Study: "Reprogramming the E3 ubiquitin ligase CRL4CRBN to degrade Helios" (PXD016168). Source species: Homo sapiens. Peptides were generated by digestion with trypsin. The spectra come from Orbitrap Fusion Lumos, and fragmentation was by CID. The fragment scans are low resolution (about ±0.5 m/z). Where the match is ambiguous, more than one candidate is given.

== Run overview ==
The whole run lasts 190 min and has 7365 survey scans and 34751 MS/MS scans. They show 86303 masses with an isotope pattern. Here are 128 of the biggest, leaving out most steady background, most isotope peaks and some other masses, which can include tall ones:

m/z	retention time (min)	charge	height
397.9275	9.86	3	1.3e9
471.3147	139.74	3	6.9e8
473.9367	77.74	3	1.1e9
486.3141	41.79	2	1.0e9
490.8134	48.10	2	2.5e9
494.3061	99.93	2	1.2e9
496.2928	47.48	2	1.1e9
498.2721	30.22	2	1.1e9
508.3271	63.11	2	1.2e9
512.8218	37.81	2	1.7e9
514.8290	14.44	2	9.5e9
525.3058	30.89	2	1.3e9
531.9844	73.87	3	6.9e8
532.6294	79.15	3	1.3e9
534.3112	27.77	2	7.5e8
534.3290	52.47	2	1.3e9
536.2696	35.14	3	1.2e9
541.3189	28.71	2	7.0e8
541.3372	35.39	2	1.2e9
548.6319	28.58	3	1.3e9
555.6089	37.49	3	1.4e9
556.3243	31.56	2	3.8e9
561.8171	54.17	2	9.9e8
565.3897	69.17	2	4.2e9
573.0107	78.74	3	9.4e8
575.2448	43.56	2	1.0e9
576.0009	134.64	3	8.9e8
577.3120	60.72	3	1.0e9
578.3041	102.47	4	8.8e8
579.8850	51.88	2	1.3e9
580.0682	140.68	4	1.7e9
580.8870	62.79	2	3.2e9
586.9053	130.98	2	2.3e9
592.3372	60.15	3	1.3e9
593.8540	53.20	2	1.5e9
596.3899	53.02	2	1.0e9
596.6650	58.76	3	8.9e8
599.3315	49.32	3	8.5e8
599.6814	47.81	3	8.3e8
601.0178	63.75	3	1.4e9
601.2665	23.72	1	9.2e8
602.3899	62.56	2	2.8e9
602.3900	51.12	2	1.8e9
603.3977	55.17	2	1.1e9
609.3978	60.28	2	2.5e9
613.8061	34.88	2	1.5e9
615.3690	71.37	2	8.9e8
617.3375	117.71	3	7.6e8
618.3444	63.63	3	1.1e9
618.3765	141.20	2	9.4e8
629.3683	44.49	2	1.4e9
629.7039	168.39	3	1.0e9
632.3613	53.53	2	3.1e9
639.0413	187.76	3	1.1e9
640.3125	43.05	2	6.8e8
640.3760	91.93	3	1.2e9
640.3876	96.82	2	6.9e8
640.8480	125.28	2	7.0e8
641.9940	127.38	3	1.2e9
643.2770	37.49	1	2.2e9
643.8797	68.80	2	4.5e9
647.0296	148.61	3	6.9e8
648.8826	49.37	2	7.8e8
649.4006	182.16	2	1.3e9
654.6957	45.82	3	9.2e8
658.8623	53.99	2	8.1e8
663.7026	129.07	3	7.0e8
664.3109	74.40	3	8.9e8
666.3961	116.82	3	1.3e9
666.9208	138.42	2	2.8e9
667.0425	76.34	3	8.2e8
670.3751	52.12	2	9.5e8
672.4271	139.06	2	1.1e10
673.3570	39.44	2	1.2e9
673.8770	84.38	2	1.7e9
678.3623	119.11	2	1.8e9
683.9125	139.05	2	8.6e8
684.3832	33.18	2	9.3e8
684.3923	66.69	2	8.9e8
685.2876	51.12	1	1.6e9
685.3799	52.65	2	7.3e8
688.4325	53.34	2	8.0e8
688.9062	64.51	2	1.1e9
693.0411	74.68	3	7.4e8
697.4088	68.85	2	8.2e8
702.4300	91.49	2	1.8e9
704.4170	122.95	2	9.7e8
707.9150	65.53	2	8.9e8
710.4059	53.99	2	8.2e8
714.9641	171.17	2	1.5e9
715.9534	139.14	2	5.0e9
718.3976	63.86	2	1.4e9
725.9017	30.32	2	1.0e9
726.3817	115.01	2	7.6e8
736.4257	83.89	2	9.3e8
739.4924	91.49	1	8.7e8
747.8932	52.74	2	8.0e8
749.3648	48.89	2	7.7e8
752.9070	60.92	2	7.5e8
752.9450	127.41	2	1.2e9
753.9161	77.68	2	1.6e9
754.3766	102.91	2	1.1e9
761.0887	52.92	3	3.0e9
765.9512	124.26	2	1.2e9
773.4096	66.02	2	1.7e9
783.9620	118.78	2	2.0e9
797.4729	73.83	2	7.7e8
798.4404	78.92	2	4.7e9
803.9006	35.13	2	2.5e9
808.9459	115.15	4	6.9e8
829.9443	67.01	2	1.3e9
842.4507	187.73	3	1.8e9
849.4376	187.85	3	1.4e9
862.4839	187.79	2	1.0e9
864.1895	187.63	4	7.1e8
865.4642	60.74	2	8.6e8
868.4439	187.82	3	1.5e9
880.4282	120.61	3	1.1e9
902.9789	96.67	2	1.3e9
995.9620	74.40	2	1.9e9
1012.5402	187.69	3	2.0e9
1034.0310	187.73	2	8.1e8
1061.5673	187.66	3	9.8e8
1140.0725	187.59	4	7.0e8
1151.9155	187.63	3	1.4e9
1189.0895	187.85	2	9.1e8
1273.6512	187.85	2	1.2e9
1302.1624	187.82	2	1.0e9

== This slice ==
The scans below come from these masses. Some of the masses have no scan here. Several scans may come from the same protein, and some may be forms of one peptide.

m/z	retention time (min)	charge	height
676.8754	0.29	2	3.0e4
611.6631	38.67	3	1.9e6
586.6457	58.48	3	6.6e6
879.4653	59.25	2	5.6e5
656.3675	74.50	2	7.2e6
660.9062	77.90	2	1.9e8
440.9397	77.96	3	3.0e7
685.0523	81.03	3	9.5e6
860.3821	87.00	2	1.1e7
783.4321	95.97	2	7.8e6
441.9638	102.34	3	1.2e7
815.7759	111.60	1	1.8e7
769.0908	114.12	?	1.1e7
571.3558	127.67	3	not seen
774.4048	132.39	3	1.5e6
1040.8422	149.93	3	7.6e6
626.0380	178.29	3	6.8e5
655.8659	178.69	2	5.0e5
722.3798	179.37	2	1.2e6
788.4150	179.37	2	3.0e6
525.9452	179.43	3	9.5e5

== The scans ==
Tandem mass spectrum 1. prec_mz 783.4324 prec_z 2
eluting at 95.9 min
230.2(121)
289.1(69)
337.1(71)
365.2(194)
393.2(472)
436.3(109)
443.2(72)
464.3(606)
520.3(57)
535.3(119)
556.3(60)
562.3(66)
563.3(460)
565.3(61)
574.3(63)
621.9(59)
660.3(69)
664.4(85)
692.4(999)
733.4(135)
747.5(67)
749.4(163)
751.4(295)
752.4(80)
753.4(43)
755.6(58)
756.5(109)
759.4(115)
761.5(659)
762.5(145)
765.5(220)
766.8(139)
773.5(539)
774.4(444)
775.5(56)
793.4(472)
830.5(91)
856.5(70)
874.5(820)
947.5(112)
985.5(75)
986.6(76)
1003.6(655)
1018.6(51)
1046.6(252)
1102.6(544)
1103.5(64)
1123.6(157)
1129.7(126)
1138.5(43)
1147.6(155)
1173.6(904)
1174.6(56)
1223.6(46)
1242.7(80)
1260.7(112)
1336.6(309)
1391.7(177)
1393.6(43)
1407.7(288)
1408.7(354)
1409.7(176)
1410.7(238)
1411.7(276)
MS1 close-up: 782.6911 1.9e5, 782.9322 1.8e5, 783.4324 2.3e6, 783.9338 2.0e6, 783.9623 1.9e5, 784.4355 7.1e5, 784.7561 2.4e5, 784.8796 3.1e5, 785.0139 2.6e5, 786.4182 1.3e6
Likeliest peptide: (+229.16)-YAVETPGVTIMR (prob. 99%)
From: PAN2-PAN3 deadenylation complex catalytic subunit PAN2 (PAN2, Q504Q3)
Fragment annotation:
230.2(121) <?>
289.1(69) <y(2)-NH3>
337.1(71) <?>
365.2(194) <a(1)>
393.2(472) <b(1)>
436.3(109) <a(2)>
443.2(72) <?>
464.3(606) <b(2)>
520.3(57) <y(4)>
535.3(119) <a(3)>
556.3(60) <?>
562.3(66) <?>
563.3(460) <b(3)>
565.3(61) <?>
574.3(63) <?>
621.9(59) <?>
660.3(69) <?>
664.4(85) <a(4)>
692.4(999) <b(4)>
733.4(135) <?>
747.5(67) <?>
749.4(163) <?>
751.4(295) <?>
752.4(80) <?>
753.4(43) <?>
755.6(58) <?>
756.5(109) <?>
759.4(115) <?>
761.5(659) <?>
762.5(145) <?>
765.5(220) <a(5)>
766.8(139) <?>
773.5(539) <y(7)>
774.4(444) <?>
775.5(56) <?>
793.4(472) <b(5)>
830.5(91) <?>
856.5(70) <y(8)-H2O>
874.5(820) <y(8)>
947.5(112) <b(7)>
985.5(75) <y(9)-H2O>
986.6(76) <y(9)-NH3>
1003.6(655) <y(9)>
1018.6(51) <a(8)>
1046.6(252) <b(8)>
1102.6(544) <y(10)>
1103.5(64) <y(10) iso1>
1123.6(157) <?>
1129.7(126) <b(9)-H2O>
1138.5(43) <?>
1147.6(155) <b(9)>
1173.6(904) <y(11)>
1174.6(56) <y(11) iso1>
1223.6(46) <?>
1242.7(80) <b(10)-H2O>
1260.7(112) <b(10)>
1336.6(309) <?>
1391.7(177) <b(11)>
1393.6(43) <?>
1407.7(288) <?>
1408.7(354) <?>
1409.7(176) <?>
1410.7(238) <?>
1411.7(276) <?>

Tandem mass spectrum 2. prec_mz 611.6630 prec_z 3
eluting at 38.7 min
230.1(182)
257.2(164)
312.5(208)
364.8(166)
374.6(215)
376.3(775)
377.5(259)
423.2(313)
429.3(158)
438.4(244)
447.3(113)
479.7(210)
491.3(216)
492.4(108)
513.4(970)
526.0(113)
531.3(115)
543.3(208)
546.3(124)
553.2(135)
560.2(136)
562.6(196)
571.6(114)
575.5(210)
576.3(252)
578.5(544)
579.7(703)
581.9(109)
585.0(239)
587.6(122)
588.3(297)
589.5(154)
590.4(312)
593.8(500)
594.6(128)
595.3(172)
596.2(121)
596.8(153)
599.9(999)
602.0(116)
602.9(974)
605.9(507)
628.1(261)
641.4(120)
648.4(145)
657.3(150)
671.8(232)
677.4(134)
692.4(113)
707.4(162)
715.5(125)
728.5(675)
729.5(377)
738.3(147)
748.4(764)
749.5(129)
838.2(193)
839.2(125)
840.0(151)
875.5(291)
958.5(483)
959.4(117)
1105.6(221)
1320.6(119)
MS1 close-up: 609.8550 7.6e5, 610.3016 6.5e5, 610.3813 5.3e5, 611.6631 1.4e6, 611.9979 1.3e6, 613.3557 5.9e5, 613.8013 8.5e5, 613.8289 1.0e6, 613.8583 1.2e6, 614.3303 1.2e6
Likeliest peptide: (+229.16)-TEQC(+57.02)PLFSQHK(+229.16) (prob. 99%)
From: Putative E3 ubiquitin-protein ligase UNKL (UNKL, Q9H9P5)
Fragment annotation:
230.1(182) <?>
257.2(164) <y(2)++>
312.5(208) <?>
364.8(166) <y(4)++>
374.6(215) <?>
376.3(775) <y(1)>
377.5(259) <?>
423.2(313) <b(5)++>
429.3(158) <?>
438.4(244) <y(5)++>
447.3(113) <?>
479.7(210) <b(6)++>
491.3(216) <?>
492.4(108) <?>
513.4(970) <y(2)>
526.0(113) <?>
531.3(115) <?>
543.3(208) <y(7)++>
546.3(124) <?>
553.2(135) <b(7)++>
560.2(136) <?>
562.6(196) <?>
571.6(114) <?>
575.5(210) <?>
576.3(252) <?>
578.5(544) <?>
579.7(703) <?>
581.9(109) <?>
585.0(239) <?>
587.6(122) <?>
588.3(297) <b(3)>
589.5(154) <b(3) iso1>
590.4(312) <?>
593.8(500) <?>
594.6(128) <?>
595.3(172) <?>
596.2(121) <?>
596.8(153) <b(8)++>
599.9(999) <?>
602.0(116) <?>
602.9(974) <?>
605.9(507) <prec-H2O+++>
628.1(261) <?>
641.4(120) <y(3)>
648.4(145) <?>
657.3(150) <?>
671.8(232) <?>
677.4(134) <?>
692.4(113) <?>
707.4(162) <?>
715.5(125) <?>
728.5(675) <y(4)>
729.5(377) <?>
738.3(147) <?>
748.4(764) <b(4)>
749.5(129) <b(4) iso1>
838.2(193) <?>
839.2(125) <?>
840.0(151) <?>
875.5(291) <y(5)>
958.5(483) <b(6)>
959.4(117) <b(6) iso1>
1105.6(221) <b(7)>
1320.6(119) <b(9)>

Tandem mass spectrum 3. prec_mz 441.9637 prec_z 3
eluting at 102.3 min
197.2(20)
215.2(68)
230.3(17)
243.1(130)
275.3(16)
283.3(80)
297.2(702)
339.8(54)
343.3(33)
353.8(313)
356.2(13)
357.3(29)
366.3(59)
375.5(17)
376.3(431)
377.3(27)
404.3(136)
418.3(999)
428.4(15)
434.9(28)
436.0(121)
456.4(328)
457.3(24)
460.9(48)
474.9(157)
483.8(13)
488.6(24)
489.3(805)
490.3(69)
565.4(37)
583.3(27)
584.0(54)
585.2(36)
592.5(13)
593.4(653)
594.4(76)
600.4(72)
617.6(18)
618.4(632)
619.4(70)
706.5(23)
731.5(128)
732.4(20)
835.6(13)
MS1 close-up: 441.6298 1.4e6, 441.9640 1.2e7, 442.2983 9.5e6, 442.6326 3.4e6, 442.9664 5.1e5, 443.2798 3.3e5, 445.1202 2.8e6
Likeliest peptide: (+229.16)-LIHLEIK(+229.16) (prob. 95%)
From: Dual specificity mitogen-activated protein kinase kinase 1 (MAP2K1, Q02750) (or a close relative)
Fragment annotation:
197.2(20) <?>
215.2(68) <?>
230.3(17) <?>
243.1(130) <?>
275.3(16) <?>
283.3(80) <?>
297.2(702) <b(3)++>
339.8(54) <?>
343.3(33) <b(1)>
353.8(313) <b(4)++>
356.2(13) <?>
357.3(29) <y(4)-H2O++>
366.3(59) <y(4)++>
375.5(17) <?>
376.3(431) <y(1)>
377.3(27) <y(1) iso1>
404.3(136) <?>
418.3(999) <b(5)++>
428.4(15) <?>
434.9(28) <y(5)++>
436.0(121) <prec-H2O+++>
456.4(328) <b(2)>
457.3(24) <b(2) iso1>
460.9(48) <?>
474.9(157) <b(6)++>
483.8(13) <?>
488.6(24) <?>
489.3(805) <y(2)>
490.3(69) <y(2) iso1>
565.4(37) <a(3)>
583.3(27) <?>
584.0(54) <?>
585.2(36) <?>
592.5(13) <?>
593.4(653) <b(3)>
594.4(76) <b(3) iso1>
600.4(72) <y(3)-H2O>
617.6(18) <?>
618.4(632) <y(3)>
619.4(70) <y(3) iso1>
706.5(23) <b(4)>
731.5(128) <y(4)>
732.4(20) <y(4) iso1>
835.6(13) <b(5)>

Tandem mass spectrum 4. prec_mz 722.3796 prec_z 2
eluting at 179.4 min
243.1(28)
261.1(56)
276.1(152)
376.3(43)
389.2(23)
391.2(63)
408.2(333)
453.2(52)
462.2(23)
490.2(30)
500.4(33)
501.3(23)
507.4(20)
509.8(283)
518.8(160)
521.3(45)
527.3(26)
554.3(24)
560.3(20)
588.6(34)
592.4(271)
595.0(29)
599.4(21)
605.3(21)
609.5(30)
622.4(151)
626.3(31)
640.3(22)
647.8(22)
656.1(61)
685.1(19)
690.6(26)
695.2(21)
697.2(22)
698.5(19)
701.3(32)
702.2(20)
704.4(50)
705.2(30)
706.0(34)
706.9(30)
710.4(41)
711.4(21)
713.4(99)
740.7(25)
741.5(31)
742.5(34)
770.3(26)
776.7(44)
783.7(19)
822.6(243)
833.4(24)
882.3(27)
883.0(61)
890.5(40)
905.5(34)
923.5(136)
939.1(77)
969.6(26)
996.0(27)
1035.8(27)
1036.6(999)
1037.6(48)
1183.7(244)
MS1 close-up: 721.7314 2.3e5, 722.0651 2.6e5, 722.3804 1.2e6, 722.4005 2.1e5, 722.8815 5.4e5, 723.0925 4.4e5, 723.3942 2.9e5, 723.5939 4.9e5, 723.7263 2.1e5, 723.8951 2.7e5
Likeliest peptide: (+229.16)-IGC(+57.02)YVTIFQN (prob. 99%)
From: Bridging integrator 2 (BIN2, Q9UBW5)
Fragment annotation:
243.1(28) <y(2)-H2O>
261.1(56) <y(2)>
276.1(152) <?>
376.3(43) <?>
389.2(23) <?>
391.2(63) <y(3)-NH3>
408.2(333) <y(3)>
453.2(52) <?>
462.2(23) <?>
490.2(30) <?>
500.4(33) <?>
501.3(23) <?>
507.4(20) <?>
509.8(283) <?>
518.8(160) <?>
521.3(45) <y(4)>
527.3(26) <?>
554.3(24) <?>
560.3(20) <b(3)>
588.6(34) <?>
592.4(271) <?>
595.0(29) <?>
599.4(21) <?>
605.3(21) <y(5)-NH3>
609.5(30) <?>
622.4(151) <y(5)>
626.3(31) <?>
640.3(22) <?>
647.8(22) <?>
656.1(61) <?>
685.1(19) <?>
690.6(26) <?>
695.2(21) <?>
697.2(22) <?>
698.5(19) <?>
701.3(32) <?>
702.2(20) <?>
704.4(50) <y(6)-NH3>
705.2(30) <?>
706.0(34) <?>
706.9(30) <?>
710.4(41) <?>
711.4(21) <?>
713.4(99) <prec-H2O++>
740.7(25) <?>
741.5(31) <?>
742.5(34) <?>
770.3(26) <?>
776.7(44) <?>
783.7(19) <?>
822.6(243) <b(5)>
833.4(24) <?>
882.3(27) <?>
883.0(61) <?>
890.5(40) <?>
905.5(34) <b(6)-H2O>
923.5(136) <b(6)>
939.1(77) <?>
969.6(26) <?>
996.0(27) <?>
1035.8(27) <?>
1036.6(999) <b(7)>
1037.6(48) <b(7) iso1>
1183.7(244) <b(8)>

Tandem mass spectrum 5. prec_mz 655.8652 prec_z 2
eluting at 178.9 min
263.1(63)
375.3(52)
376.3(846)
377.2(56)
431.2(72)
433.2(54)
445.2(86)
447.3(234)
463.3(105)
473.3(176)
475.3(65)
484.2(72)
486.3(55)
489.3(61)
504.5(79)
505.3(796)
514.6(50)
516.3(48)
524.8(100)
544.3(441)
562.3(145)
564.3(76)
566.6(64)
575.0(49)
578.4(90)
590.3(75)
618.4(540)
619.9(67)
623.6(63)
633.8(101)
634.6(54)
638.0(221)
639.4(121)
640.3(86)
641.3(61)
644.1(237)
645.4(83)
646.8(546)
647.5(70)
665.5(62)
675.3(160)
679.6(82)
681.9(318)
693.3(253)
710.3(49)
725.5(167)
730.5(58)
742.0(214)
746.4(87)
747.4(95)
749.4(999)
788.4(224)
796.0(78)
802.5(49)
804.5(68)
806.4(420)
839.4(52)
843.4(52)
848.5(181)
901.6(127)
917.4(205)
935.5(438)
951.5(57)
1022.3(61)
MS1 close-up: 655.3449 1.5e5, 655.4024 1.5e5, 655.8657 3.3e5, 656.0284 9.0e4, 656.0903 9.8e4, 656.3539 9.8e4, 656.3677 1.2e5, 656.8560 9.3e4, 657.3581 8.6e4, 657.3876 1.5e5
Likeliest peptide: DFLSVMLEK(+229.16) (prob. 99%)
From: Glutathione S-transferase kappa 1 (GSTK1, Q9Y2Q3)
Fragment annotation:
263.1(63) <b(2)>
375.3(52) <y(4)++>
376.3(846) <y(1)>
377.2(56) <y(1) iso1>
431.2(72) <?>
433.2(54) <?>
445.2(86) <b(4)-H2O>
447.3(234) <?>
463.3(105) <b(4)>
473.3(176) <?>
475.3(65) <?>
484.2(72) <?>
486.3(55) <?>
489.3(61) <?>
504.5(79) <?>
505.3(796) <y(2)>
514.6(50) <?>
516.3(48) <?>
524.8(100) <y(7)++>
544.3(441) <b(5)-H2O>
562.3(145) <b(5)>
564.3(76) <?>
566.6(64) <?>
575.0(49) <?>
578.4(90) <?>
590.3(75) <?>
618.4(540) <y(3)>
619.9(67) <?>
623.6(63) <?>
633.8(101) <?>
634.6(54) <?>
638.0(221) <?>
639.4(121) <?>
640.3(86) <?>
641.3(61) <?>
644.1(237) <?>
645.4(83) <?>
646.8(546) <prec-H2O++>
647.5(70) <?>
665.5(62) <?>
675.3(160) <b(6)-H2O>
679.6(82) <?>
681.9(318) <?>
693.3(253) <b(6)>
710.3(49) <?>
725.5(167) <?>
730.5(58) <?>
742.0(214) <?>
746.4(87) <?>
747.4(95) <?>
749.4(999) <y(4)>
788.4(224) <b(7)-H2O>
796.0(78) <?>
802.5(49) <?>
804.5(68) <?>
806.4(420) <b(7)>
839.4(52) <?>
843.4(52) <?>
848.5(181) <y(5)>
901.6(127) <?>
917.4(205) <b(8)-H2O>
935.5(438) <y(6) or b(8)>
951.5(57) <?>
1022.3(61) <?>

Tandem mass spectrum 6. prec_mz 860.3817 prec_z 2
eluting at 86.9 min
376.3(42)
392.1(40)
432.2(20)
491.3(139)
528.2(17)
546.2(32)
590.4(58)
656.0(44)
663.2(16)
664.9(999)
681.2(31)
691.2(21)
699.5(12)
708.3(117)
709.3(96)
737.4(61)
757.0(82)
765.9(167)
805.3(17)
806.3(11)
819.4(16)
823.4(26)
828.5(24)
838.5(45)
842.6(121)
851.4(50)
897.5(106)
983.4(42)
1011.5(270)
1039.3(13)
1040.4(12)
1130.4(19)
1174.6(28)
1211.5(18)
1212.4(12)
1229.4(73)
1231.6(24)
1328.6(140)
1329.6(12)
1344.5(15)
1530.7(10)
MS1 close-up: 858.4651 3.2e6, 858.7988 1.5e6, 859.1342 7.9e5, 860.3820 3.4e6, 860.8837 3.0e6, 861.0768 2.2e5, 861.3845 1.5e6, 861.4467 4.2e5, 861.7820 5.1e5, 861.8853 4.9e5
Likeliest peptide: (+42.01)-M(+15.99)DSPGYNC(+57.02)FVDK(+229.16) (prob. 99%)
From: TBC1 domain family member 24 (TBC1D24, Q9ULP9)
Fragment annotation:
376.3(42) <y(1)>
392.1(40) <b(3)>
432.2(20) <?>
491.3(139) <y(2)>
528.2(17) <b(5)-H2O>
546.2(32) <b(5)>
590.4(58) <y(3)>
656.0(44) <y(9)-H2O++>
663.2(16) <?>
664.9(999) <y(9)++>
681.2(31) <a(6)>
691.2(21) <b(6)-H2O>
699.5(12) <?>
708.3(117) <y(10)++>
709.3(96) <b(6)>
737.4(61) <y(4)>
757.0(82) <y(11)-H2O++>
765.9(167) <y(11)++>
805.3(17) <b(7)-H2O>
806.3(11) <?>
819.4(16) <?>
823.4(26) <b(7)>
828.5(24) <?>
838.5(45) <?>
842.6(121) <?>
851.4(50) <prec-H2O++>
897.5(106) <y(5)>
983.4(42) <b(8)>
1011.5(270) <y(6)>
1039.3(13) <?>
1040.4(12) <?>
1130.4(19) <b(9)>
1174.6(28) <y(7)>
1211.5(18) <b(10)-H2O>
1212.4(12) <?>
1229.4(73) <b(10)>
1231.6(24) <y(8)>
1328.6(140) <y(9)>
1329.6(12) <y(9) iso1>
1344.5(15) <b(11)>
1530.7(10) <?>

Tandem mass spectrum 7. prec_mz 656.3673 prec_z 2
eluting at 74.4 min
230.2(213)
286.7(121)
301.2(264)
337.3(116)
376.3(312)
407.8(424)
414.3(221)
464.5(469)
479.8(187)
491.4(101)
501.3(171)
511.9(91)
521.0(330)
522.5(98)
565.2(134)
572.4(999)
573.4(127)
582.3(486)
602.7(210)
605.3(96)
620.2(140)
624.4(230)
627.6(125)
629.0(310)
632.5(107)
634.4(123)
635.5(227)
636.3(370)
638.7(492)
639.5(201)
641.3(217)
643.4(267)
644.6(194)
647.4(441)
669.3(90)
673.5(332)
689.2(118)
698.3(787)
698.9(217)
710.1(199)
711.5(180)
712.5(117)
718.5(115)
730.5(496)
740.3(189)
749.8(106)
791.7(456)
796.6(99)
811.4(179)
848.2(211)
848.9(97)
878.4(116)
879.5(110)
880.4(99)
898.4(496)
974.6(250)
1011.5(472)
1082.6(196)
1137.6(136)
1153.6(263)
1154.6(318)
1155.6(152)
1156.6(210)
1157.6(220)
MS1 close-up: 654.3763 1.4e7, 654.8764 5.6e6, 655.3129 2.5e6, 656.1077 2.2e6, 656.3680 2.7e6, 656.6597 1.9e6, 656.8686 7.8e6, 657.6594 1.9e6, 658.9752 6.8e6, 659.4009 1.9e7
Likeliest peptide: (+229.16)-ALSAASPFYR (prob. 99%)
From: Glutamate--cysteine ligase catalytic subunit (GCLC, P48506)
Fragment annotation:
230.2(213) <?>
286.7(121) <?>
301.2(264) <b(1)>
337.3(116) <?>
376.3(312) <?>
407.8(424) <?>
414.3(221) <b(2)>
464.5(469) <?>
479.8(187) <?>
491.4(101) <?>
501.3(171) <b(3)>
511.9(91) <?>
521.0(330) <?>
522.5(98) <?>
565.2(134) <?>
572.4(999) <b(4)>
573.4(127) <b(4) iso1>
582.3(486) <y(4)>
602.7(210) <?>
605.3(96) <?>
620.2(140) <?>
624.4(230) <?>
627.6(125) <?>
629.0(310) <?>
632.5(107) <?>
634.4(123) <?>
635.5(227) <?>
636.3(370) <?>
638.7(492) <?>
639.5(201) <?>
641.3(217) <?>
643.4(267) <b(5)>
644.6(194) <?>
647.4(441) <prec-H2O++>
669.3(90) <y(5)>
673.5(332) <?>
689.2(118) <?>
698.3(787) <?>
698.9(217) <?>
710.1(199) <?>
711.5(180) <?>
712.5(117) <?>
718.5(115) <?>
730.5(496) <b(6)>
740.3(189) <y(6)>
749.8(106) <?>
791.7(456) <?>
796.6(99) <?>
811.4(179) <y(7)>
848.2(211) <?>
848.9(97) <?>
878.4(116) <?>
879.5(110) <?>
880.4(99) <?>
898.4(496) <y(8)>
974.6(250) <b(8)>
1011.5(472) <y(9)>
1082.6(196) <?>
1137.6(136) <b(9)>
1153.6(263) <?>
1154.6(318) <?>
1155.6(152) <?>
1156.6(210) <?>
1157.6(220) <?>

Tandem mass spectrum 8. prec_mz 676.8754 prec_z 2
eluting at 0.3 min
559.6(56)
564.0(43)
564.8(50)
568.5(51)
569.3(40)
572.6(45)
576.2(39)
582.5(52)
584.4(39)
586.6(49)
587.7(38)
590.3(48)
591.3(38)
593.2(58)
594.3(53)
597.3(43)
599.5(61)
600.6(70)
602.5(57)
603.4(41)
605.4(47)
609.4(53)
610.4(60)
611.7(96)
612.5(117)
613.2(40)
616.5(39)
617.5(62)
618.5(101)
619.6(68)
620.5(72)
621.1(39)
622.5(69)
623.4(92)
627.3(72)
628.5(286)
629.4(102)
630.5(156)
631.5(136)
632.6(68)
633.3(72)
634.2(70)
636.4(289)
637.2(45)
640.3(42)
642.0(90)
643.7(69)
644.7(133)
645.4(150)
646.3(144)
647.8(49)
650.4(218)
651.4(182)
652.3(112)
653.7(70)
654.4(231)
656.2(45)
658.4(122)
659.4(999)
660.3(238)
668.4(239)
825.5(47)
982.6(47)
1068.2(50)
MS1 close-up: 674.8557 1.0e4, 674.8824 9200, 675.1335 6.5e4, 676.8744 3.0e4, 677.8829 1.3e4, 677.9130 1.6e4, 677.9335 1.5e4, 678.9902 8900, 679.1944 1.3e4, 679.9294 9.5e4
Likeliest peptide: none found

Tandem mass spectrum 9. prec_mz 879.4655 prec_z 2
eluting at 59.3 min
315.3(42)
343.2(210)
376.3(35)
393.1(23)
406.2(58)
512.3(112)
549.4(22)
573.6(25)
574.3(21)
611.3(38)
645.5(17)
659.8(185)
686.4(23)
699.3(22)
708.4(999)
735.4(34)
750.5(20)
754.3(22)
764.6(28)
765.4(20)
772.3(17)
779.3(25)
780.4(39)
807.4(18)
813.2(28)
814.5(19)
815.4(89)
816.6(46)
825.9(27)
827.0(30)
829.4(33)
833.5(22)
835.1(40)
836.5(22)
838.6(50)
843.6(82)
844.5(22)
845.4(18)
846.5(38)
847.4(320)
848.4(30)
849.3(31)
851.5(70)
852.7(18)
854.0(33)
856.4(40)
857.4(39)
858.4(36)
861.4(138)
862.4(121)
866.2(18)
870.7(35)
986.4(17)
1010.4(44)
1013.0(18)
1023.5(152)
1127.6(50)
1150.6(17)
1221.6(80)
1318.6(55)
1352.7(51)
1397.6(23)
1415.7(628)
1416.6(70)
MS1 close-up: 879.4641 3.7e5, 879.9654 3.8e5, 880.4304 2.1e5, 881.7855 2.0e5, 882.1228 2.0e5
Likeliest peptide: (+229.16)-LPPPTPPGPPGDAC(+57.02)R (prob. 99%)
From: Protein lin-37 homolog (LIN37, Q96GY3)
Fragment annotation:
315.3(42) <a(1)>
343.2(210) <b(1)>
376.3(35) <?>
393.1(23) <?>
406.2(58) <y(3)>
512.3(112) <y(10)++>
549.4(22) <?>
573.6(25) <?>
574.3(21) <?>
611.3(38) <y(12)++>
645.5(17) <?>
659.8(185) <y(13)++>
686.4(23) <?>
699.3(22) <?>
708.4(999) <y(14)++>
735.4(34) <b(5)>
750.5(20) <?>
754.3(22) <y(7)-H2O>
764.6(28) <?>
765.4(20) <?>
772.3(17) <y(7)>
779.3(25) <?>
780.4(39) <?>
807.4(18) <?>
813.2(28) <?>
814.5(19) <b(6)-H2O>
815.4(89) <?>
816.6(46) <?>
825.9(27) <?>
827.0(30) <?>
829.4(33) <y(8)>
833.5(22) <?>
835.1(40) <?>
836.5(22) <?>
838.6(50) <?>
843.6(82) <?>
844.5(22) <?>
845.4(18) <?>
846.5(38) <?>
847.4(320) <?>
848.4(30) <?>
849.3(31) <?>
851.5(70) <?>
852.7(18) <?>
854.0(33) <?>
856.4(40) <?>
857.4(39) <?>
858.4(36) <?>
861.4(138) <?>
862.4(121) <?>
866.2(18) <?>
870.7(35) <?>
986.4(17) <?>
1010.4(44) <?>
1013.0(18) <?>
1023.5(152) <y(10)>
1127.6(50) <?>
1150.6(17) <?>
1221.6(80) <y(12)>
1318.6(55) <y(13)>
1352.7(51) <b(12)>
1397.6(23) <y(14)-H2O>
1415.7(628) <y(14)>
1416.6(70) <y(14) iso1>

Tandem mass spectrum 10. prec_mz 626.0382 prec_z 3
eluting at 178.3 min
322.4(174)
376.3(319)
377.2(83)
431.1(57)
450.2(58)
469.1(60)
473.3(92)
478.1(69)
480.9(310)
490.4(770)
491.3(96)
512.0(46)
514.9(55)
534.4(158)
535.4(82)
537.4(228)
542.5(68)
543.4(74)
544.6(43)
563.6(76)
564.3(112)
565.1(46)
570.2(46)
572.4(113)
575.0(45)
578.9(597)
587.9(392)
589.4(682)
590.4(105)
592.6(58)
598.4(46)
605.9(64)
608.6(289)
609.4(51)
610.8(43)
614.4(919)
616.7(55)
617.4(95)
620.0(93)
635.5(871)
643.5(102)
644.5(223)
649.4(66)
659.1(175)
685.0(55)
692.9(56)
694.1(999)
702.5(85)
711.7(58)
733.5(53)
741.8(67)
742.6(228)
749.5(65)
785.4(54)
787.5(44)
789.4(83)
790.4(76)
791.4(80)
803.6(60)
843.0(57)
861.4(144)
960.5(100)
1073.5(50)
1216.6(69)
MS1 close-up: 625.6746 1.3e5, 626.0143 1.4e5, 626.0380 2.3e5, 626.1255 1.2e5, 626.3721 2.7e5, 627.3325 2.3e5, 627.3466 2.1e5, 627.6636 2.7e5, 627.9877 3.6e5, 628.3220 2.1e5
Likeliest peptide: (+229.16)-C(+57.02)ITEQVLTLVNK(+229.16) (prob. 99%)
From: Dolichyl-diphosphooligosaccharide--protein glycosyltransferase subunit 1 (RPN1, P04843)
Fragment annotation:
322.4(174) <?>
376.3(319) <y(1)>
377.2(83) <y(1) iso1>
431.1(57) <?>
450.2(58) <?>
469.1(60) <?>
473.3(92) <y(2)-NH3>
478.1(69) <?>
480.9(310) <b(6)++>
490.4(770) <y(2)>
491.3(96) <y(2) iso1>
512.0(46) <?>
514.9(55) <?>
534.4(158) <?>
535.4(82) <?>
537.4(228) <b(7)++>
542.5(68) <?>
543.4(74) <?>
544.6(43) <?>
563.6(76) <?>
564.3(112) <?>
565.1(46) <?>
570.2(46) <?>
572.4(113) <y(8)++ or y(3)-NH3>
575.0(45) <?>
578.9(597) <b(8)-H2O++>
587.9(392) <b(8)++>
589.4(682) <y(3)>
590.4(105) <y(3) iso1>
592.6(58) <?>
598.4(46) <?>
605.9(64) <?>
608.6(289) <?>
609.4(51) <?>
610.8(43) <?>
614.4(919) <?>
616.7(55) <?>
617.4(95) <?>
620.0(93) <prec-H2O+++>
635.5(871) <b(9)-H2O++>
643.5(102) <?>
644.5(223) <b(9)++>
649.4(66) <?>
659.1(175) <?>
685.0(55) <b(10)-H2O++>
692.9(56) <?>
694.1(999) <b(10)++>
702.5(85) <y(4)>
711.7(58) <?>
733.5(53) <b(4)>
741.8(67) <?>
742.6(228) <?>
749.5(65) <?>
785.4(54) <y(5)-H2O>
787.5(44) <?>
789.4(83) <?>
790.4(76) <?>
791.4(80) <?>
803.6(60) <y(5)>
843.0(57) <?>
861.4(144) <b(5)>
960.5(100) <b(6)>
1073.5(50) <b(7)>
1216.6(69) <?>

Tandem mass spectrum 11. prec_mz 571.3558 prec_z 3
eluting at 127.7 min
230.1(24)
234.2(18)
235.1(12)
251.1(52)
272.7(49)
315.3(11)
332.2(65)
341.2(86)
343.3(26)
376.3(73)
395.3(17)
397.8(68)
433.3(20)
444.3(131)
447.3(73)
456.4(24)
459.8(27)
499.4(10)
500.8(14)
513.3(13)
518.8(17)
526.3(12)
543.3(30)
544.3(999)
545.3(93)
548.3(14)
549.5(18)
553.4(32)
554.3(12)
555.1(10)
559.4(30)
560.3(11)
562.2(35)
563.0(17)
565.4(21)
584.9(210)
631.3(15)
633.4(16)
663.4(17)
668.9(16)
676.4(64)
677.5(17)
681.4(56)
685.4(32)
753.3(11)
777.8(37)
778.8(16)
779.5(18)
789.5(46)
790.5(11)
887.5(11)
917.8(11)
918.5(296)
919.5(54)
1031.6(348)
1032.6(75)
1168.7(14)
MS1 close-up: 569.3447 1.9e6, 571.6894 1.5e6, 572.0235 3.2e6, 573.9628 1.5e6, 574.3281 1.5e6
Likeliest peptide: (+229.16)-IIGYLEIHPAK(+229.16) (prob. 99%)
From: Metastasis-associated protein MTA3 (MTA3, Q9BTC8)
Fragment annotation:
230.1(24) <?>
234.2(18) <?>
235.1(12) <?>
251.1(52) <?>
272.7(49) <y(3)++>
315.3(11) <?>
332.2(65) <?>
341.2(86) <y(4)++>
343.3(26) <b(1)>
376.3(73) <y(1)>
395.3(17) <?>
397.8(68) <y(5)++>
433.3(20) <?>
444.3(131) <?>
447.3(73) <y(2)>
456.4(24) <b(2)>
459.8(27) <b(6)++>
499.4(10) <?>
500.8(14) <?>
513.3(13) <?>
518.8(17) <?>
526.3(12) <?>
543.3(30) <?>
544.3(999) <y(3)>
545.3(93) <y(3) iso1>
548.3(14) <?>
549.5(18) <?>
553.4(32) <?>
554.3(12) <?>
555.1(10) <?>
559.4(30) <?>
560.3(11) <?>
562.2(35) <?>
563.0(17) <?>
565.4(21) <prec-H2O+++>
584.9(210) <b(8)++>
631.3(15) <?>
633.4(16) <?>
663.4(17) <?>
668.9(16) <?>
676.4(64) <b(4)>
677.5(17) <b(4) iso1>
681.4(56) <y(4)>
685.4(32) <y(10)++>
753.3(11) <?>
777.8(37) <?>
778.8(16) <?>
779.5(18) <?>
789.5(46) <b(5)>
790.5(11) <b(5) iso1>
887.5(11) <?>
917.8(11) <?>
918.5(296) <b(6)>
919.5(54) <b(6) iso1>
1031.6(348) <b(7)>
1032.6(75) <b(7) iso1>
1168.7(14) <?>

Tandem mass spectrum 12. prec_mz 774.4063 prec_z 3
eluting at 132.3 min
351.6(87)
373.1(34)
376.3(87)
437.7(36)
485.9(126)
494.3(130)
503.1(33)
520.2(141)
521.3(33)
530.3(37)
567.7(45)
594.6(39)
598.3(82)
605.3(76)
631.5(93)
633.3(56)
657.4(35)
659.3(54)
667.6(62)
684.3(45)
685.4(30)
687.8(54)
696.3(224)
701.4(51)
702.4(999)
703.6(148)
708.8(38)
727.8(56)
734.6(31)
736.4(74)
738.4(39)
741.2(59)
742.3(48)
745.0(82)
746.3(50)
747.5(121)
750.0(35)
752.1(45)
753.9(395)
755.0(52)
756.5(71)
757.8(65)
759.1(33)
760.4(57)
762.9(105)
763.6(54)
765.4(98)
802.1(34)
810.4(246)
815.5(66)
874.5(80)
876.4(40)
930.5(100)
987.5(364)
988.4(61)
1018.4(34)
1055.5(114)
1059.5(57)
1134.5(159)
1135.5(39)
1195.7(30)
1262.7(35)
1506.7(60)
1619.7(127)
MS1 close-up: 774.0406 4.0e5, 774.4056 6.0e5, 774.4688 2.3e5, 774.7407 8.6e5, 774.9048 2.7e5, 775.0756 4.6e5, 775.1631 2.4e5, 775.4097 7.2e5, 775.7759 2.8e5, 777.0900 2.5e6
Likeliest peptide: (+229.16)-NSTVENIFQEDLPNDK(+229.16) (prob. 99%)
From: Fanconi anemia group M protein (FANCM, Q8IYD8)
Fragment annotation:
351.6(87) <y(4)++>
373.1(34) <?>
376.3(87) <y(1)>
437.7(36) <?>
485.9(126) <?>
494.3(130) <b(7)++>
503.1(33) <?>
520.2(141) <?>
521.3(33) <?>
530.3(37) <y(7)++>
567.7(45) <b(8)++>
594.6(39) <y(8)++>
598.3(82) <?>
605.3(76) <y(3)>
631.5(93) <b(4) or b(9)++>
633.3(56) <?>
657.4(35) <?>
659.3(54) <?>
667.6(62) <?>
684.3(45) <y(4)-H2O>
685.4(30) <?>
687.8(54) <?>
696.3(224) <b(10)++>
701.4(51) <?>
702.4(999) <y(4)>
703.6(148) <y(4) iso1>
708.8(38) <?>
727.8(56) <?>
734.6(31) <?>
736.4(74) <?>
738.4(39) <?>
741.2(59) <?>
742.3(48) <?>
745.0(82) <b(11)-H2O++>
746.3(50) <?>
747.5(121) <?>
750.0(35) <?>
752.1(45) <?>
753.9(395) <b(11)++>
755.0(52) <?>
756.5(71) <?>
757.8(65) <?>
759.1(33) <?>
760.4(57) <b(5)>
762.9(105) <?>
763.6(54) <?>
765.4(98) <?>
802.1(34) <?>
810.4(246) <b(12)++>
815.5(66) <y(5)>
874.5(80) <b(6)>
876.4(40) <?>
930.5(100) <y(6)>
987.5(364) <b(7)>
988.4(61) <b(7) iso1>
1018.4(34) <?>
1055.5(114) <?>
1059.5(57) <y(7)>
1134.5(159) <b(8)>
1135.5(39) <b(8) iso1>
1195.7(30) <?>
1262.7(35) <b(9)>
1506.7(60) <b(11)>
1619.7(127) <b(12)>

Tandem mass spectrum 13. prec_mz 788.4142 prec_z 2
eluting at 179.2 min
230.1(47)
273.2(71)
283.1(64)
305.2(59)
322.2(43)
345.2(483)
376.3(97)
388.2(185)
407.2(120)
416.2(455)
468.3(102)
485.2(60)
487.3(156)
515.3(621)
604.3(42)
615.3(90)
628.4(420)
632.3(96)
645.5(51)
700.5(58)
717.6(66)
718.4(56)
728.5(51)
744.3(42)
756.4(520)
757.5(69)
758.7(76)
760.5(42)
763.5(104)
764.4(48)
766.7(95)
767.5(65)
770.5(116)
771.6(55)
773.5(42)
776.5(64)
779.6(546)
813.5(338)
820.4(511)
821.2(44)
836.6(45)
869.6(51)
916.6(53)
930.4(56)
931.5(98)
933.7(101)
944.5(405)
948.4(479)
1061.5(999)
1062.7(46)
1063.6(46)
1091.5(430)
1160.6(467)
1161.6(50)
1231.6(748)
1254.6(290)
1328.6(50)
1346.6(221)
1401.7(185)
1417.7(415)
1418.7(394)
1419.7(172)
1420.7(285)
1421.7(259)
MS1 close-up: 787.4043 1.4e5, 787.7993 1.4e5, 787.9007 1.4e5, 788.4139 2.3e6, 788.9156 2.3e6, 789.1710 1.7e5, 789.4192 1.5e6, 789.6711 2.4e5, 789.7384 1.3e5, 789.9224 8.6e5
Likeliest peptide: (+229.16)-DAVLQGMFYFR (prob. 99%)
From: Glutamate--cysteine ligase catalytic subunit (GCLC, P48506)
Fragment annotation:
230.1(47) <?>
273.2(71) <?>
283.1(64) <?>
305.2(59) <y(2)-NH3>
322.2(43) <y(2)>
345.2(483) <b(1)>
376.3(97) <?>
388.2(185) <a(2)>
407.2(120) <?>
416.2(455) <b(2)>
468.3(102) <y(3)-NH3>
485.2(60) <y(3)>
487.3(156) <a(3)>
515.3(621) <b(3)>
604.3(42) <?>
615.3(90) <y(4)-NH3>
628.4(420) <b(4)>
632.3(96) <y(4)>
645.5(51) <?>
700.5(58) <?>
717.6(66) <?>
718.4(56) <?>
728.5(51) <a(5)>
744.3(42) <?>
756.4(520) <b(5)>
757.5(69) <b(5) iso1>
758.7(76) <?>
760.5(42) <?>
763.5(104) <y(5)>
764.4(48) <y(5) iso1>
766.7(95) <?>
767.5(65) <?>
770.5(116) <?>
771.6(55) <?>
773.5(42) <?>
776.5(64) <?>
779.6(546) <prec-H2O++>
813.5(338) <b(6)>
820.4(511) <y(6)>
821.2(44) <y(6) iso1>
836.6(45) <?>
869.6(51) <?>
916.6(53) <?>
930.4(56) <y(7)-H2O>
931.5(98) <y(7)-NH3>
933.7(101) <?>
944.5(405) <b(7)>
948.4(479) <y(7)>
1061.5(999) <y(8)>
1062.7(46) <y(8) iso1>
1063.6(46) <a(8)>
1091.5(430) <b(8)>
1160.6(467) <y(9)>
1161.6(50) <y(9) iso1>
1231.6(748) <y(10)>
1254.6(290) <b(9)>
1328.6(50) <?>
1346.6(221) <?>
1401.7(185) <b(10)>
1417.7(415) <?>
1418.7(394) <?>
1419.7(172) <?>
1420.7(285) <?>
1421.7(259) <?>

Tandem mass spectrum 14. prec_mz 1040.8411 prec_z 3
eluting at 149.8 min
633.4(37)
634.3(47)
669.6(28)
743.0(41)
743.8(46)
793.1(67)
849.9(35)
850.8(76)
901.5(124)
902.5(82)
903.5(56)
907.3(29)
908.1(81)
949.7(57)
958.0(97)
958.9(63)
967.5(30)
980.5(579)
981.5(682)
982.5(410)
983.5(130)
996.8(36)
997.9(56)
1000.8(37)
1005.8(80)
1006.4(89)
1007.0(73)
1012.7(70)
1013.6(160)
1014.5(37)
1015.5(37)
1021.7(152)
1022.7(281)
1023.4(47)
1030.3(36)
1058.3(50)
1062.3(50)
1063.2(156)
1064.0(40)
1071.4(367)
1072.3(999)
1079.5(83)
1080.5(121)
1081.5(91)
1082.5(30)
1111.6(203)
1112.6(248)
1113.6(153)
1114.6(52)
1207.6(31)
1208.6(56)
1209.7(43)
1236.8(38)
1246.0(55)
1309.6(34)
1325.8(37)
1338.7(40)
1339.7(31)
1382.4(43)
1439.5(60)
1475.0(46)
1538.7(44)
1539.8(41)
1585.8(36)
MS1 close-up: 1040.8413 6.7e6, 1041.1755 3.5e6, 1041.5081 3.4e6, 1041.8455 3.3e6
Likeliest peptide: (+229.16)-HSSSC(+57.02)LPLPEFVDNTQVPSYC(+57.02)LNAR (prob. 99%)
From: TBC1 domain family member 24 (TBC1D24, Q9ULP9)
Fragment annotation:
633.4(37) <y(5)>
634.3(47) <?>
669.6(28) <?>
743.0(41) <b(11)++>
743.8(46) <?>
793.1(67) <?>
849.9(35) <b(13)++>
850.8(76) <?>
901.5(124) <b(6)>
902.5(82) <b(6) iso1>
903.5(56) <?>
907.3(29) <b(14)++>
908.1(81) <?>
949.7(57) <?>
958.0(97) <?>
958.9(63) <?>
967.5(30) <?>
980.5(579) <y(8)>
981.5(682) <?>
982.5(410) <?>
983.5(130) <?>
996.8(36) <?>
997.9(56) <?>
1000.8(37) <?>
1005.8(80) <y(17)++>
1006.4(89) <?>
1007.0(73) <?>
1012.7(70) <?>
1013.6(160) <?>
1014.5(37) <?>
1015.5(37) <?>
1021.7(152) <b(16)++>
1022.7(281) <?>
1023.4(47) <?>
1030.3(36) <?>
1058.3(50) <?>
1062.3(50) <?>
1063.2(156) <?>
1064.0(40) <?>
1071.4(367) <b(17)++>
1072.3(999) <?>
1079.5(83) <y(9)>
1080.5(121) <?>
1081.5(91) <?>
1082.5(30) <?>
1111.6(203) <b(8)>
1112.6(248) <?>
1113.6(153) <?>
1114.6(52) <?>
1207.6(31) <y(10)>
1208.6(56) <b(9)>
1209.7(43) <b(9) iso1>
1236.8(38) <?>
1246.0(55) <?>
1309.6(34) <?>
1325.8(37) <?>
1338.7(40) <?>
1339.7(31) <?>
1382.4(43) <?>
1439.5(60) <?>
1475.0(46) <?>
1538.7(44) <?>
1539.8(41) <?>
1585.8(36) <?>

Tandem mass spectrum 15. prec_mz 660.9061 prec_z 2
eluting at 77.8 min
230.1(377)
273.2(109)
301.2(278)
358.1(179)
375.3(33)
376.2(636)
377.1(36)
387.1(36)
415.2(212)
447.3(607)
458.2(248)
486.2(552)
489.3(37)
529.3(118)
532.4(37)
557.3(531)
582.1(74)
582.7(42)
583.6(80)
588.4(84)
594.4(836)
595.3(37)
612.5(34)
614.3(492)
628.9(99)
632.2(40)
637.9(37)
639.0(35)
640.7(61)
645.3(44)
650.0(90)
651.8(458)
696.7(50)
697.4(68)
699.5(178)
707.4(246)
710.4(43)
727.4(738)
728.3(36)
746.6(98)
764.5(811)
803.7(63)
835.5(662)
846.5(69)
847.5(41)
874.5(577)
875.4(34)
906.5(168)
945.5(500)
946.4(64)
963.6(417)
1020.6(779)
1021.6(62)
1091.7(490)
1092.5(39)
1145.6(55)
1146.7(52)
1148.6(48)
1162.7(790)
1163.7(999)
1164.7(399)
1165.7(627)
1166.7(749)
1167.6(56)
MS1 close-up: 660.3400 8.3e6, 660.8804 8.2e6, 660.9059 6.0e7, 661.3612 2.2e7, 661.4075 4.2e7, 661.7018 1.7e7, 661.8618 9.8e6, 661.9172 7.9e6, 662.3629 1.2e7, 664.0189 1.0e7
Likeliest peptide: (+229.16)-AGGAAGLFAK(+229.16) (prob. 99%)
From: Bridging integrator 2 (BIN2, Q9UBW5)
Fragment annotation:
230.1(377) <?>
273.2(109) <a(1)>
301.2(278) <b(1)>
358.1(179) <b(2)>
375.3(33) <?>
376.2(636) <y(1)>
377.1(36) <y(1) iso1>
387.1(36) <a(3)>
415.2(212) <b(3)>
447.3(607) <y(2)>
458.2(248) <a(4)>
486.2(552) <b(4)>
489.3(37) <?>
529.3(118) <a(5)>
532.4(37) <?>
557.3(531) <b(5)>
582.1(74) <?>
582.7(42) <?>
583.6(80) <?>
588.4(84) <?>
594.4(836) <y(3)>
595.3(37) <y(3) iso1>
612.5(34) <?>
614.3(492) <b(6)>
628.9(99) <?>
632.2(40) <?>
637.9(37) <?>
639.0(35) <?>
640.7(61) <?>
645.3(44) <?>
650.0(90) <?>
651.8(458) <prec-H2O++>
696.7(50) <?>
697.4(68) <?>
699.5(178) <a(7)>
707.4(246) <y(4)>
710.4(43) <b(7)-NH3>
727.4(738) <b(7)>
728.3(36) <b(7) iso1>
746.6(98) <?>
764.5(811) <y(5)>
803.7(63) <?>
835.5(662) <y(6)>
846.5(69) <a(8)>
847.5(41) <?>
874.5(577) <b(8)>
875.4(34) <b(8) iso1>
906.5(168) <y(7)>
945.5(500) <b(9)>
946.4(64) <?>
963.6(417) <y(8)>
1020.6(779) <y(9)>
1021.6(62) <y(9) iso1>
1091.7(490) <?>
1092.5(39) <?>
1145.6(55) <?>
1146.7(52) <?>
1148.6(48) <?>
1162.7(790) <?>
1163.7(999) <?>
1164.7(399) <?>
1165.7(627) <?>
1166.7(749) <?>
1167.6(56) <?>

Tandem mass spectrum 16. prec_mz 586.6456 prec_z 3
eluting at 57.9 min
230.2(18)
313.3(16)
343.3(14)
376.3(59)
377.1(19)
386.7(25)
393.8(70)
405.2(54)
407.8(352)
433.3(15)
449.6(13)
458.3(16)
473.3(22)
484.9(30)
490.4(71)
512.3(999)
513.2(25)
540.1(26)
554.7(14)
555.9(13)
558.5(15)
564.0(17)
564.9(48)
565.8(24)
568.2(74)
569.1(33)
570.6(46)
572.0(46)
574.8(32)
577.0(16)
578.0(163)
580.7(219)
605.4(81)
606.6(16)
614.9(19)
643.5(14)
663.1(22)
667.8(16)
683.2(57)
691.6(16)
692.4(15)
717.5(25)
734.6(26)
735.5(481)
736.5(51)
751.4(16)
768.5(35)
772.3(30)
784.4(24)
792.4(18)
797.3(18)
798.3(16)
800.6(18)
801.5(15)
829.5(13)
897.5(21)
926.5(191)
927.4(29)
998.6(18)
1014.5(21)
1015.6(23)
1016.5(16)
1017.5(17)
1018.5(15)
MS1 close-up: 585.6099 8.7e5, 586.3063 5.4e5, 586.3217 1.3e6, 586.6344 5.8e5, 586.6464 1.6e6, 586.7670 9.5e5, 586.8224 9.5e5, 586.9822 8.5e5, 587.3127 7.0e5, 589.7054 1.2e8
The same neutral mass as scan 9, at another charge. Shared peaks include scan 9's b(5), y(7) and y(10)++.
Likeliest peptide: (+229.16)-LPPPTPPGPPGDAC(+57.02)R (prob. 90%)
From: Protein lin-37 homolog (LIN37, Q96GY3)
Fragment annotation:
230.2(18) <?>
313.3(16) <?>
343.3(14) <?>
376.3(59) <?>
377.1(19) <?>
386.7(25) <y(7)++>
393.8(70) <?>
405.2(54) <?>
407.8(352) <?>
433.3(15) <?>
449.6(13) <?>
458.3(16) <?>
473.3(22) <?>
484.9(30) <b(8)-H2O++>
490.4(71) <?>
512.3(999) <y(10)++>
513.2(25) <?>
540.1(26) <?>
554.7(14) <?>
555.9(13) <?>
558.5(15) <?>
564.0(17) <?>
564.9(48) <?>
565.8(24) <?>
568.2(74) <?>
569.1(33) <?>
570.6(46) <?>
572.0(46) <?>
574.8(32) <?>
577.0(16) <?>
578.0(163) <y(5)>
580.7(219) <prec-H2O+++>
605.4(81) <?>
606.6(16) <?>
614.9(19) <?>
643.5(14) <?>
663.1(22) <?>
667.8(16) <?>
683.2(57) <?>
691.6(16) <?>
692.4(15) <?>
717.5(25) <b(5)-H2O>
734.6(26) <?>
735.5(481) <b(5)>
736.5(51) <b(5) iso1>
751.4(16) <?>
768.5(35) <?>
772.3(30) <y(7)>
784.4(24) <?>
792.4(18) <?>
797.3(18) <?>
798.3(16) <?>
800.6(18) <?>
801.5(15) <?>
829.5(13) <?>
897.5(21) <?>
926.5(191) <y(9)>
927.4(29) <y(9) iso1>
998.6(18) <?>
1014.5(21) <?>
1015.6(23) <?>
1016.5(16) <?>
1017.5(17) <?>
1018.5(15) <?>

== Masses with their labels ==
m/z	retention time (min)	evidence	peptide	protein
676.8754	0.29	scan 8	not assigned	-
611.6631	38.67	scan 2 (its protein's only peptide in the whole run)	(+229.16)-TEQC(+57.02)PLFSQHK(+229.16)	UNKL (rests on one peptide)
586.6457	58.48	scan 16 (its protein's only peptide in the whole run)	(+229.16)-LPPPTPPGPPGDAC(+57.02)R	LIN37 (rests on one peptide)
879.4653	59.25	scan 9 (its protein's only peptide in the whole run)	(+229.16)-LPPPTPPGPPGDAC(+57.02)R	LIN37 (rests on one peptide)
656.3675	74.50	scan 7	(+229.16)-ALSAASPFYR	GCLC
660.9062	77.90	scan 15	(+229.16)-AGGAAGLFAK(+229.16)	BIN2
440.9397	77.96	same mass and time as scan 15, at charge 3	(+229.16)-AGGAAGLFAK(+229.16)	BIN2
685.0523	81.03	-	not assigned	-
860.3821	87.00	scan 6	(+42.01)-M(+15.99)DSPGYNC(+57.02)FVDK(+229.16)	TBC1D24
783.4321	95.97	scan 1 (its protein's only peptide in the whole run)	(+229.16)-YAVETPGVTIMR	PAN2 (rests on one peptide)
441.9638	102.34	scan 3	(+229.16)-LIHLEIK(+229.16)	MAP2K1 (or a close relative)
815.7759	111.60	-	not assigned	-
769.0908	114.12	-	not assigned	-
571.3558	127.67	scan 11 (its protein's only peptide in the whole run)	(+229.16)-IIGYLEIHPAK(+229.16)	MTA3 (rests on one peptide)
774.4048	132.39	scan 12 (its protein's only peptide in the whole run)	(+229.16)-NSTVENIFQEDLPNDK(+229.16)	FANCM (rests on one peptide)
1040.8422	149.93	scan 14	(+229.16)-HSSSC(+57.02)LPLPEFVDNTQVPSYC(+57.02)LNAR	TBC1D24
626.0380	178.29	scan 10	(+229.16)-C(+57.02)ITEQVLTLVNK(+229.16)	RPN1
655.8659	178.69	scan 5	DFLSVMLEK(+229.16)	GSTK1
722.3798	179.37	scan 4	(+229.16)-IGC(+57.02)YVTIFQN	BIN2
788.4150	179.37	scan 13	(+229.16)-DAVLQGMFYFR	GCLC
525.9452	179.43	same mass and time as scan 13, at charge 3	(+229.16)-DAVLQGMFYFR	GCLC

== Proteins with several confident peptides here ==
- Scans 4 and 15: 2 peptides of Bridging integrator 2 (BIN2, Q9UBW5). These scans cover residues 6-15 and 203-212 of its 565 residues.
- Scans 6 and 14: 2 peptides of TBC1 domain family member 24 (TBC1D24, Q9ULP9). These scans cover residues 1-12 and 85-109 of its 559 residues.
- Scans 7 and 13: 2 peptides of Glutamate--cysteine ligase catalytic subunit (GCLC, P48506). These scans cover residues 278-287 and 477-487 of its 637 residues.